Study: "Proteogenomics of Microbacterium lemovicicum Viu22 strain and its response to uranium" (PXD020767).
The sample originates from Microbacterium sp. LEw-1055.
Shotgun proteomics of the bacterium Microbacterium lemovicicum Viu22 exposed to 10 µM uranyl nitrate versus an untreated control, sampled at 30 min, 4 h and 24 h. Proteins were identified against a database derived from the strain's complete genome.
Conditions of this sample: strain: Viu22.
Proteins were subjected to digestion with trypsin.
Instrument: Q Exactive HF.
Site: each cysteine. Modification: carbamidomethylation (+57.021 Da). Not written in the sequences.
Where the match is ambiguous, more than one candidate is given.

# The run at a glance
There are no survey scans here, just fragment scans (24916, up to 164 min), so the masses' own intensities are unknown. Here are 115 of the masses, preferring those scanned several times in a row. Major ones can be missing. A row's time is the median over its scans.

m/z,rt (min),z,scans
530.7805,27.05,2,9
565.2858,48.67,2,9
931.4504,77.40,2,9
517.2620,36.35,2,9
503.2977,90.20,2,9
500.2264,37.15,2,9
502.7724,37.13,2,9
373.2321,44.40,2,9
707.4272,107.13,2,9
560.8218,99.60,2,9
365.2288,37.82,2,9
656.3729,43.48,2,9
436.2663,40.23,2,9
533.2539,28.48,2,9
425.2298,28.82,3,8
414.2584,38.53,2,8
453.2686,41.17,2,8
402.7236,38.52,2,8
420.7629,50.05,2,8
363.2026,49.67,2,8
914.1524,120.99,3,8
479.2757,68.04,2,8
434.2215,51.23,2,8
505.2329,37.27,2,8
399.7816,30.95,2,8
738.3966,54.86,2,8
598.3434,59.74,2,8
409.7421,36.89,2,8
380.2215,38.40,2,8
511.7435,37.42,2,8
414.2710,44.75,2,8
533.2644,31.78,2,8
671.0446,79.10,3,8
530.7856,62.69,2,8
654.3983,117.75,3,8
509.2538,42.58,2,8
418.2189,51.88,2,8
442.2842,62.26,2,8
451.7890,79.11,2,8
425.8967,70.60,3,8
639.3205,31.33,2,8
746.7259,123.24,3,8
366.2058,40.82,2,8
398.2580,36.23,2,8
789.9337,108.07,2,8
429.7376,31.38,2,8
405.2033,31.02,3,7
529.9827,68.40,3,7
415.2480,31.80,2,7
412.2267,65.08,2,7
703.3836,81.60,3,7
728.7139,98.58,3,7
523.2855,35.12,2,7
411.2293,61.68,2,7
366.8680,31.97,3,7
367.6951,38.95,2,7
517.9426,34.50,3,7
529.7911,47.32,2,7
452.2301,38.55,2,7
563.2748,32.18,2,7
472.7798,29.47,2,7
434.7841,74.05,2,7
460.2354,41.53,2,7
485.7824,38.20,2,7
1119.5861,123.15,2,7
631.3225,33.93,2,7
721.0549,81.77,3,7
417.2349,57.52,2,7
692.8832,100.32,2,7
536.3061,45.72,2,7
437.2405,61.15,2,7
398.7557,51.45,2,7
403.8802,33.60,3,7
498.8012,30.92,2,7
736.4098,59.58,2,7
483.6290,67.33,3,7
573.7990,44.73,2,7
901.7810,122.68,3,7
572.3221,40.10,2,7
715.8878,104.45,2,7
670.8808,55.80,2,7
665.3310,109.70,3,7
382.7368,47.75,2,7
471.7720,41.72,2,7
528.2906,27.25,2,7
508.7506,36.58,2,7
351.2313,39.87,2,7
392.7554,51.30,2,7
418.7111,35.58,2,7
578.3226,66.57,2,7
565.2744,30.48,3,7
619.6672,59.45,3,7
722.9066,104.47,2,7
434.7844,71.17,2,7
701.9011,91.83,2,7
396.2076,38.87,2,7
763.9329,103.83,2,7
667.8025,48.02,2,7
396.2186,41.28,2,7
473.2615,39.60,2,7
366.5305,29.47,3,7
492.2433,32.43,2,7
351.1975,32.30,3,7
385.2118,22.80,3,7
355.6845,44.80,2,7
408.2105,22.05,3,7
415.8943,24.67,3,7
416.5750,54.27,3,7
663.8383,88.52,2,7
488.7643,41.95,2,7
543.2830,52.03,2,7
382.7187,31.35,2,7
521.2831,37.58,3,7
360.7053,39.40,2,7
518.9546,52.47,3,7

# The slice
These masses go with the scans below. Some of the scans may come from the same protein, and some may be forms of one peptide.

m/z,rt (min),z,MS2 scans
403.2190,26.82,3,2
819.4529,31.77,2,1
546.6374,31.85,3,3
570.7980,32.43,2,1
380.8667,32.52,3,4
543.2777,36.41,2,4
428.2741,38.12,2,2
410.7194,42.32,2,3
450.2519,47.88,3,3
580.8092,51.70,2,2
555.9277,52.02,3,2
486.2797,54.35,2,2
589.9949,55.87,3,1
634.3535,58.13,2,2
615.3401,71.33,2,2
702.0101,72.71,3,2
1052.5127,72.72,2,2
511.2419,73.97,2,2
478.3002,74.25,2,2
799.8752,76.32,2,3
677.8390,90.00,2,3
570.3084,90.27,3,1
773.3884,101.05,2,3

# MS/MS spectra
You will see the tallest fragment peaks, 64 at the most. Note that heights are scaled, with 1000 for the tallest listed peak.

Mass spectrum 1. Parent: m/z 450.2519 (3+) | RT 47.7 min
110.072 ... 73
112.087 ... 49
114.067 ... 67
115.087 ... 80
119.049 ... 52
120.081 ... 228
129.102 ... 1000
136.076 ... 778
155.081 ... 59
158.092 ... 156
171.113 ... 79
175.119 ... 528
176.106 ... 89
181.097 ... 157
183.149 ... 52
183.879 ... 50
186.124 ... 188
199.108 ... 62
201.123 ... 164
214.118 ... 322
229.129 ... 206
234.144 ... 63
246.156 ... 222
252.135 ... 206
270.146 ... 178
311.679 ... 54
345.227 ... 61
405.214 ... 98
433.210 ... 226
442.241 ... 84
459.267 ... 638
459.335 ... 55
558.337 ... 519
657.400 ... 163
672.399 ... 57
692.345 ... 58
Potential peptides:
1. MKPTAYVVNVAR	very high
Ion assignments: 112.087 (imm. R-17) | 136.076 (imm. Y) | 158.092 (y1-17) | 171.113 (int. VA) | 175.119 (y1) | 181.097 (int. PT-18) | 186.124 (int. VN-28) | 199.108 (int. PT) | 214.118 (int. VN) | 229.129 (y2-17) | 246.156 (y2) | 252.135 (int. PTA-18) | 270.146 (int. PTA) | 345.227 (y3) | 433.210 (int. PTAY) | 442.241 (y4-17) | 459.267 (y4) | 558.337 (y5) | 657.400 (y6) | 692.345 (b6)

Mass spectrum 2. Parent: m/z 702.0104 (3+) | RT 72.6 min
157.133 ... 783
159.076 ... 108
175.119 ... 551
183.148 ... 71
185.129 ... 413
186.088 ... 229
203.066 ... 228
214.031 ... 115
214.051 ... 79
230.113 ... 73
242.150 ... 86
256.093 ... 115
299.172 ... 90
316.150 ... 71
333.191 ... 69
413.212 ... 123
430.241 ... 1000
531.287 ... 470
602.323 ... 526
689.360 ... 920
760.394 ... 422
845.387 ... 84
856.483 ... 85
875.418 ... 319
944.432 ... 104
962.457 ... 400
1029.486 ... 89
Potential peptides:
1. ALDDSTQLGGALSDASATPASR	very high
Ion assignments: 157.133 (a2) | 159.076 (int. AS) | 175.119 (y1) | 185.129 (b2) | 186.088 (int. GGA) | 203.066 (int. DS) | 230.113 (int. TQ) | 242.150 (int. QL) | 299.172 (int. QLG) | 316.150 (int. LSD) | 333.191 (y3) | 413.212 (y4-17) | 430.241 (y4) | 531.287 (y5) | 602.323 (y6) | 689.360 (y7) | 760.394 (y8) | 875.418 (y9) | 944.432 (y10-18) | 962.457 (y10) | 1029.486 (b11)

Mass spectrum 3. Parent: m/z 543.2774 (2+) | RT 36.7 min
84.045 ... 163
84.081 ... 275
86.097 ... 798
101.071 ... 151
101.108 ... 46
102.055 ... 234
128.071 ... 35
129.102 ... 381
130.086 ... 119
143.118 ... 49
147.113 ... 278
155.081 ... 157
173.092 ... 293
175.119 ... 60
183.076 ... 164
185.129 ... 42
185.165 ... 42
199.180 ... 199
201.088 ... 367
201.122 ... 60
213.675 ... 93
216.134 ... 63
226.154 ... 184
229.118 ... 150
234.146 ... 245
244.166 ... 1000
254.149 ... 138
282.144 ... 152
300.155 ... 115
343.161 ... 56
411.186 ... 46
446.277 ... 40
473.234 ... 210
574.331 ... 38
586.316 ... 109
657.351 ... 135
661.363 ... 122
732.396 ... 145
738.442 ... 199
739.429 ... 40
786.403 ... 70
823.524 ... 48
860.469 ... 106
Potential peptides:
1. EAVEALGGDPK	very high
Ion assignments: 84.045 (imm. E-18) | 84.081 (imm. K-17) | 86.097 (imm. L/I) | 101.108 (imm. K) | 102.055 (a1) | 129.102 (y1-18) | 130.086 (y1-17) | 147.113 (y1) | 173.092 (a2) | 183.076 (b2-18) | 185.129 (int. AL) | 201.088 (b2) | 201.122 (int. VE-28) | 226.154 (y2-18) | 229.118 (int. VE) | 244.166 (y2) | 282.144 (b3-18) | 300.155 (b3) | 343.161 (int. LGGD) | 411.186 (b4-18) | 473.234 (y5) | 586.316 (y6) | 657.351 (y7) | 786.403 (y8)

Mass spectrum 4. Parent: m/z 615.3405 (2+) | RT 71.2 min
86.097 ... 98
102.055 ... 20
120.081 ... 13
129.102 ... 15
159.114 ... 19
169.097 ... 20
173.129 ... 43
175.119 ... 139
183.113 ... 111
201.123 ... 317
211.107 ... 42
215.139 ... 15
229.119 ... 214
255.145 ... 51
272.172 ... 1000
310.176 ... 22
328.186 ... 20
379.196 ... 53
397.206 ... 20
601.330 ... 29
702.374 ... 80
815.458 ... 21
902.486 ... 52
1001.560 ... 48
Potential peptides:
1. EVVSLTLTDPR	very high
Ion assignments: 86.097 (imm. L/I) | 102.055 (a1) | 175.119 (y1) | 201.123 (a2) | 211.107 (b2-18) | 215.139 (int. LT) | 229.119 (b2) | 255.145 (y2-17) | 272.172 (y2) | 310.176 (b3-18) | 328.186 (b3) | 397.206 (b4-18) | 601.330 (y5) | 702.374 (y6) | 815.458 (y7) | 902.486 (y8) | 1001.560 (y9)

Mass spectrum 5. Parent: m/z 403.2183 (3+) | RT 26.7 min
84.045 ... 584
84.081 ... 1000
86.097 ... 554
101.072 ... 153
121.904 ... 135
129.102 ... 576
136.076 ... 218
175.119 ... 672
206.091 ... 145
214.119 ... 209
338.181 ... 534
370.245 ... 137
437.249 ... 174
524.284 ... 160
Potential peptides:
1. KGAIADQSVYR	very high
Ion assignments: 84.045 (imm. Q-17) | 84.081 (imm. K-17) | 86.097 (imm. L/I) | 101.072 (imm. Q) | 136.076 (imm. Y) | 175.119 (y1) | 338.181 (y2) | 370.245 (b4) | 437.249 (y3) | 524.284 (y4)

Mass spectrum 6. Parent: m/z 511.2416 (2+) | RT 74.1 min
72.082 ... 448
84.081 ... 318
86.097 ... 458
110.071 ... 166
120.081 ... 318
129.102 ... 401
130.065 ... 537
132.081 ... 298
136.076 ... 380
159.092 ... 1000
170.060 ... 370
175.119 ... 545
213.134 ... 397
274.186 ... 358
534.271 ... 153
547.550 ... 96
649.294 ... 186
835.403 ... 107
Potential peptides:
1. WSVDEMVR	very high
Ion assignments: 72.082 (imm. V) | 159.092 (imm. W) | 175.119 (y1) | 274.186 (y2) | 534.271 (y4) | 649.294 (y5) | 835.403 (y7)

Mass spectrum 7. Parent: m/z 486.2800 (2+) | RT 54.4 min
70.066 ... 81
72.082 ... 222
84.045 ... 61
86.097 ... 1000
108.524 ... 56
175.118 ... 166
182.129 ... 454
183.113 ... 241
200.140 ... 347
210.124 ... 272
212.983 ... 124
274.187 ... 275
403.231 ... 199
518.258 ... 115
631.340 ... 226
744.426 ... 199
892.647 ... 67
Potential peptides:
1. QVILDEVR	very high
Ion assignments: 72.082 (imm. V) | 84.045 (imm. E-18) | 86.097 (imm. L/I) | 175.118 (y1) | 200.140 (a2) | 210.124 (b2-18) | 274.187 (y2) | 403.231 (y3) | 518.258 (y4) | 631.340 (y5) | 744.426 (y6)

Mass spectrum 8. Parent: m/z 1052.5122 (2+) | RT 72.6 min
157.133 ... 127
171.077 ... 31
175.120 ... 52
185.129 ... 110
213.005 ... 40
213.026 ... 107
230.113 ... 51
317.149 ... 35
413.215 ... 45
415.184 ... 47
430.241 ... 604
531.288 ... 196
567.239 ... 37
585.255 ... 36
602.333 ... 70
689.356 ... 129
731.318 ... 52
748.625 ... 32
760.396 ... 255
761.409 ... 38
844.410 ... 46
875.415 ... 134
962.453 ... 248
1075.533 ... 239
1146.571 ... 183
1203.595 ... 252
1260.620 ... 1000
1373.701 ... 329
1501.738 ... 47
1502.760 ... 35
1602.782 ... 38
The same neutral mass as scan 2, in a different charge state and at about the same time. The peaks in common include scan 2's y1, y4, y5, y6, y7, y8, y9 and y10.
Potential peptides:
1. ALDDSTQLGGALSDASATPASR	very high
Ion assignments: 157.133 (a2) | 175.120 (y1) | 185.129 (b2) | 230.113 (int. TQ) | 413.215 (y4-17) | 415.184 (b4) | 430.241 (y4) | 531.288 (y5) | 585.255 (b6-18) | 602.333 (y6) | 689.356 (y7) | 731.318 (b7) | 760.396 (y8) | 844.410 (b8) | 875.415 (y9) | 962.453 (y10) | 1075.533 (y11) | 1146.571 (y12) | 1203.595 (y13) | 1260.620 (y14) | 1373.701 (y15) | 1501.738 (y16) | 1602.782 (y17)

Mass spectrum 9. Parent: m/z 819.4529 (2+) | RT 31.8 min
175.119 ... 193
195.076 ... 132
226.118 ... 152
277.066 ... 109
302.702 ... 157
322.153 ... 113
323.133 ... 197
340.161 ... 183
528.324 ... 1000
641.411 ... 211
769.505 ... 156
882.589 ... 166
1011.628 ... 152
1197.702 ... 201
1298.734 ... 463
Potential peptides:
1. NPQTGEEIKIPAGKR	very high
Ion assignments: 175.119 (y1) | 195.076 (b2-17) | 226.118 (int. PQ) | 322.153 (b3-18) | 323.133 (b3-17) | 340.161 (b3) | 528.324 (y5) | 641.411 (y6) | 769.505 (y7) | 882.589 (y8) | 1011.628 (y9) | 1197.702 (y11) | 1298.734 (y12)

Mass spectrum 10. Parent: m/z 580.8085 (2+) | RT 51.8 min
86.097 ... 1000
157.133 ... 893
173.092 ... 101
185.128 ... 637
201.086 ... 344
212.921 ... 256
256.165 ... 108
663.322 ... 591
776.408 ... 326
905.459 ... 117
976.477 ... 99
Potential peptides:
1. AIAEIGTAVCR	high
Ion assignments: 86.097 (imm. L/I) | 157.133 (a2) | 173.092 (int. TA) | 185.128 (b2) | 201.086 (int. AE) | 256.165 (b3) | 663.322 (y6) | 776.408 (y7) | 905.459 (y8) | 976.477 (y9)

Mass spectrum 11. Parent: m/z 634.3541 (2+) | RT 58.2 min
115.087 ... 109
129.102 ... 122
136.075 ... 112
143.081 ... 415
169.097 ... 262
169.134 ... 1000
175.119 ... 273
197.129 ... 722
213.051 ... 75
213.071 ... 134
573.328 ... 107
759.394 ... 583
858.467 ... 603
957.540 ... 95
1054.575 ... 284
Potential peptides:
1. AAAPVVGEVVAER	very high
Ion assignments: 115.087 (a2) | 143.081 (b2) | 169.097 (int. AP) | 169.134 (int. PV-28) | 175.119 (y1) | 197.129 (int. PV) | 573.328 (y5) | 759.394 (y7) | 858.467 (y8) | 957.540 (y9) | 1054.575 (y10)

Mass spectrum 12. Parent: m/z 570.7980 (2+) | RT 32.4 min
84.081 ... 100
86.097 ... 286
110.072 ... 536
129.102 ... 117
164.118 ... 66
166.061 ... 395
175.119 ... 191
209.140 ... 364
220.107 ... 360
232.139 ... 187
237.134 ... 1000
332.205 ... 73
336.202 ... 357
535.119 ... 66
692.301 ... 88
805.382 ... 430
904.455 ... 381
Potential peptides:
1. VHVIMAEEGR	very high
Ion assignments: 86.097 (imm. L/I) | 110.072 (imm. H) | 175.119 (y1) | 209.140 (a2) | 232.139 (y2) | 237.134 (b2) | 336.202 (b3) | 692.301 (y6) | 805.382 (y7) | 904.455 (y8)

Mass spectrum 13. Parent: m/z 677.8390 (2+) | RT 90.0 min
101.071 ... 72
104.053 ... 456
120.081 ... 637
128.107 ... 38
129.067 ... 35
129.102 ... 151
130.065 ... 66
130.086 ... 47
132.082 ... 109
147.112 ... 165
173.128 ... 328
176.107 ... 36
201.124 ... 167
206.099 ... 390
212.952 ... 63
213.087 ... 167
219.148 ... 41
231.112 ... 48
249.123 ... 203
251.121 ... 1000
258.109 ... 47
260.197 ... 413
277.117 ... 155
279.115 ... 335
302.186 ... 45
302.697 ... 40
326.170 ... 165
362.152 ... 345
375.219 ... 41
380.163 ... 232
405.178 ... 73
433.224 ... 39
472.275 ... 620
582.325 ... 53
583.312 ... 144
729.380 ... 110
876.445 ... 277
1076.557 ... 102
Potential peptides:
1. MFTVFEQPDLK	very high
Ion assignments: 101.071 (imm. Q) | 104.053 (imm. M) | 120.081 (imm. F) | 129.102 (y1-18) | 130.086 (y1-17) | 147.112 (y1) | 173.128 (int. TV-28) | 201.124 (int. TV) | 213.087 (int. PD) | 231.112 (int. FT-18) | 249.123 (int. FT) | 251.121 (a2) | 258.109 (int. EQ) | 260.197 (y2) | 277.117 (int. FE) | 279.115 (b2) | 326.170 (int. PDL) | 362.152 (b3-18) | 375.219 (y3) | 380.163 (b3) | 405.178 (int. FEQ) | 472.275 (y4) | 582.325 (y5-18) | 583.312 (y5-17) | 729.380 (y6) | 876.445 (y7) | 1076.557 (y9)

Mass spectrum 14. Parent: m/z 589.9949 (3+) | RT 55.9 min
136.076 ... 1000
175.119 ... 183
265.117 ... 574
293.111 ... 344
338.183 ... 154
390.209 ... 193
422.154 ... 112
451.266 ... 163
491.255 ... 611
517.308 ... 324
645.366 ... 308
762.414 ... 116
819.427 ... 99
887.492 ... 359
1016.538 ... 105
Potential peptides:
1. VTHLVAGIGTGGTITGTGR	high
Ion assignments: 175.119 (y1) | 338.183 (b3) | 390.209 (y4) | 451.266 (b4) | 491.255 (y5) | 762.414 (y8) | 819.427 (y9)
Probable second peptide in the scan: YEELQITAGR (2+), giving 293.111 (b2) | 422.154 (b3) | 517.308 (y5) | 645.366 (y6) | 887.492 (y8) | 1016.538 (y9)

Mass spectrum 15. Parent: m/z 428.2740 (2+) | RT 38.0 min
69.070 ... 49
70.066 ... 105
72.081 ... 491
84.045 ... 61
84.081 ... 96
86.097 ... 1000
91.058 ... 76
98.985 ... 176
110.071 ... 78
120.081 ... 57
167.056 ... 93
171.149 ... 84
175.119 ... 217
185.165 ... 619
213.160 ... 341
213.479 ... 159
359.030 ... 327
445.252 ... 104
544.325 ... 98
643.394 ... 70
Potential peptides:
1. IVVVGAAAR	very high
Ion assignments: 72.081 (imm. V) | 86.097 (imm. L/I) | 175.119 (y1) | 185.165 (a2) | 213.160 (b2) | 445.252 (y5) | 544.325 (y6) | 643.394 (y7)

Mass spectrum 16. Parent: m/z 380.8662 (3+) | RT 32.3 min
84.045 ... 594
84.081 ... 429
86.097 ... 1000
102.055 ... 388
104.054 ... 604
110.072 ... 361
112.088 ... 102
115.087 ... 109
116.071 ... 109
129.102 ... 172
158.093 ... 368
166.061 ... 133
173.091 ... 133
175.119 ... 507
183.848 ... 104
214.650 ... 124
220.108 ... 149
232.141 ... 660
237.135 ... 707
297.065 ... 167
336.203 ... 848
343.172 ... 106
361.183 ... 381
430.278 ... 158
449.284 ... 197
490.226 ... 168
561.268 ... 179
Same neutral mass as scan 12, at another charge and at about the same time. The peaks in common include scan 12's b2, b3, y1 and y2.
Potential peptides:
1. VHVIMAEEGR	very high
Ion assignments: 84.045 (imm. E-18) | 86.097 (imm. L/I) | 102.055 (imm. E) | 104.054 (imm. M) | 110.072 (imm. H) | 112.088 (imm. R-17) | 158.093 (y1-17) | 175.119 (y1) | 232.141 (y2) | 237.135 (b2) | 336.203 (b3) | 343.172 (y3-18) | 361.183 (y3) | 449.284 (b4) | 490.226 (y4) | 561.268 (y5)

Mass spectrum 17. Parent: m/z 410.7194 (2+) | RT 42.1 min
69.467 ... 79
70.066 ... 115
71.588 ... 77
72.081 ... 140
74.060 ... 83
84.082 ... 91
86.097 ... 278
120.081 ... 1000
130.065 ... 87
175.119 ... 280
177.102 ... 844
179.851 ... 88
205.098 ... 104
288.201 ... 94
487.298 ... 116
Potential peptides:
1. GFEAQLR	high
Ion assignments: 86.097 (imm. L/I) | 120.081 (imm. F) | 175.119 (y1) | 177.102 (a2) | 205.098 (b2) | 288.201 (y2) | 487.298 (y4)

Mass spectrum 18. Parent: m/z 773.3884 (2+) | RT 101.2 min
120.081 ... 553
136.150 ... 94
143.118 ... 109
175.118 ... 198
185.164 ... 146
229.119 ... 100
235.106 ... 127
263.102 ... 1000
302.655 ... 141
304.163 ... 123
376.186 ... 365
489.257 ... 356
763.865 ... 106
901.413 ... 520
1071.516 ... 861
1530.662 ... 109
Potential peptides:
1. FDLVGIEPADQWR	very high
Ion assignments: 120.081 (imm. F) | 175.118 (y1) | 229.119 (int. DL) | 235.106 (a2) | 263.102 (b2) | 376.186 (b3) | 489.257 (y3) | 901.413 (y7) | 1071.516 (y9)

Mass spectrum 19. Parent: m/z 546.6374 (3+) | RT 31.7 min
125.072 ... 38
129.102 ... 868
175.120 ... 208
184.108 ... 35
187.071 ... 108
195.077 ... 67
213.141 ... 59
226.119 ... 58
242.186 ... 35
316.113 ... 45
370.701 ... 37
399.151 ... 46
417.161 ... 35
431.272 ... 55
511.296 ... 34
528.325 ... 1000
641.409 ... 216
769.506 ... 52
The same neutral mass as scan 9, at another charge and at about the same time. Shared peaks include scan 9's y1, y5, y6 and y7.
Potential peptides:
1. NPQTGEEIKIPAGKR	high
Ion assignments: 175.120 (y1) | 184.108 (a2) | 187.071 (int. GE) | 195.077 (b2-17) | 226.119 (int. PQ) | 242.186 (int. IK) | 316.113 (int. GEE) | 417.161 (int. TGEE) | 431.272 (y4) | 511.296 (y5-17) | 528.325 (y5) | 641.409 (y6) | 769.506 (y7)

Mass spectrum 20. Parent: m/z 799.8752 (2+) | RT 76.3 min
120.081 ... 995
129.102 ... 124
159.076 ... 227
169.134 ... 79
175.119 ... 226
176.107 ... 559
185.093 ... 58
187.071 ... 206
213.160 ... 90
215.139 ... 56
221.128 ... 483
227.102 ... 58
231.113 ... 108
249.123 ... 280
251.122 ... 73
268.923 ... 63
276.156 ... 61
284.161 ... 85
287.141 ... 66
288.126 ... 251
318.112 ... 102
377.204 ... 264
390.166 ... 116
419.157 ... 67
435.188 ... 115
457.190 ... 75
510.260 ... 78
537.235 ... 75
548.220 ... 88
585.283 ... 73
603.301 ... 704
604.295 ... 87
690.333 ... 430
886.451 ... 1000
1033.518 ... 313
Potential peptides:
1. FTGEMFPVSPETEK	very high
Ion assignments: 120.081 (imm. F) | 129.102 (y1-18) | 159.076 (int. TG) | 185.093 (int. SP) | 187.071 (int. GE) | 221.128 (a2) | 227.102 (int. PE) | 231.113 (b2-18) | 249.123 (b2) | 276.156 (y2) | 284.161 (int. PVS) | 318.112 (int. GEM) | 377.204 (y3) | 419.157 (int. TGEM) | 435.188 (b4) | 457.190 (int. PETE) | 510.260 (int. PVSPE) | 548.220 (b5-18) | 585.283 (y5-18) | 603.301 (y5) | 690.333 (y6) | 886.451 (y8) | 1033.518 (y9)

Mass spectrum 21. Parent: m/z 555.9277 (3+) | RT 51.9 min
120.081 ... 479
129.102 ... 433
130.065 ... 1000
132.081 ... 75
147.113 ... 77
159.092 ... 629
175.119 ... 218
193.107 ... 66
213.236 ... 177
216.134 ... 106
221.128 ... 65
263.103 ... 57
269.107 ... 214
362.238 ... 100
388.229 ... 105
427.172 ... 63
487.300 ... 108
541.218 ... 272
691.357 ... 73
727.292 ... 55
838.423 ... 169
Potential peptides:
1. HMGTNWTFDVDSKK	very high
Ion assignments: 120.081 (imm. F) | 129.102 (y1-18) | 147.113 (y1) | 159.092 (imm. W) | 216.134 (int. SK) | 263.103 (int. FD) | 269.107 (b2) | 362.238 (y3) | 427.172 (b4) | 541.218 (b5) | 691.357 (y6) | 727.292 (b6) | 838.423 (y7)

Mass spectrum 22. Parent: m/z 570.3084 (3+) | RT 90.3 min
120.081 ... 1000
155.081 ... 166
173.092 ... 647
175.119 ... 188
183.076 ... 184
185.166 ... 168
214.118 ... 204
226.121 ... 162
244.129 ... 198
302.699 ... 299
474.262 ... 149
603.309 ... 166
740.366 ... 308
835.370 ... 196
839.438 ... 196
Potential peptides:
1. EAAVTAAAAIVHEVAER selected as M+1	high
Ion assignments: 173.092 (a2) | 175.119 (y1) | 183.076 (b2-18) | 214.118 (int. AAA) | 244.129 (a3) | 474.262 (y4) | 603.309 (y5) | 740.366 (y6) | 839.438 (y7)

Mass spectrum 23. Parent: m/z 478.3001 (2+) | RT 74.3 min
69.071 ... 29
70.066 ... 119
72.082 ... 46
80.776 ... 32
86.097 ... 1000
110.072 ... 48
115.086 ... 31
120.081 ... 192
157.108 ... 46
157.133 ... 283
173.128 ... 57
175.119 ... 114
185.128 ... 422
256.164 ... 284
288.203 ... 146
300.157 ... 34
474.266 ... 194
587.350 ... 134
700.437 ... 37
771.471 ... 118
Potential peptides:
1. IAALIGELR	very high
Ion assignments: 86.097 (imm. L/I) | 157.108 (y1-18) | 157.133 (a2) | 175.119 (y1) | 185.128 (b2) | 256.164 (b3) | 288.203 (y2) | 300.157 (int. IGE) | 474.266 (y4) | 587.350 (y5) | 700.437 (y6) | 771.471 (y7)

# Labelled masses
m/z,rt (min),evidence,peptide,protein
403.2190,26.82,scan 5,KGAIADQSVYR,-
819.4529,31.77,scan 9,NPQTGEEIKIPAGKR,-
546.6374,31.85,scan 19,NPQTGEEIKIPAGKR,-
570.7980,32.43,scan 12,VHVIMAEEGR,-
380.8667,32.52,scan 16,VHVIMAEEGR,-
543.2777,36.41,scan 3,EAVEALGGDPK,-
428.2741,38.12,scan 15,IVVVGAAAR,-
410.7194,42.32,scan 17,GFEAQLR,N-dimethylarginine dimethylaminohydrolase (A0A2T7W0Y0)
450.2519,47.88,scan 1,MKPTAYVVNVAR,-
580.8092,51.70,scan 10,AIAEIGTAVCR,-
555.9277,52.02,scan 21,HMGTNWTFDVDSKK,-
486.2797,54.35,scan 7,QVILDEVR,-
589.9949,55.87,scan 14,VTHLVAGIGTGGTITGTGR,-
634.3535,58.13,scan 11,AAAPVVGEVVAER,-
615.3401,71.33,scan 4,EVVSLTLTDPR,N-dimethylarginine dimethylaminohydrolase (A0A2T7W0Y0)
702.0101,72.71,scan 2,ALDDSTQLGGALSDASATPASR,-
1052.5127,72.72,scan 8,ALDDSTQLGGALSDASATPASR,-
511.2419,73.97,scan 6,WSVDEMVR,-
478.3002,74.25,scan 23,IAALIGELR,-
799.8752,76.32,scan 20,FTGEMFPVSPETEK,-
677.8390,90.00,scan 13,MFTVFEQPDLK,-
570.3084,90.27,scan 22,EAAVTAAAAIVHEVAER selected as M+1,-
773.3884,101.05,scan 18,FDLVGIEPADQWR,-

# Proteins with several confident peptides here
- Scans 4 and 17: 2 peptides of N-dimethylarginine dimethylaminohydrolase (DC432_13785, A0A2T7W0Y0, Microbacterium testaceum). These scans cover residues 151-161 and 238-244 of its 277 residues.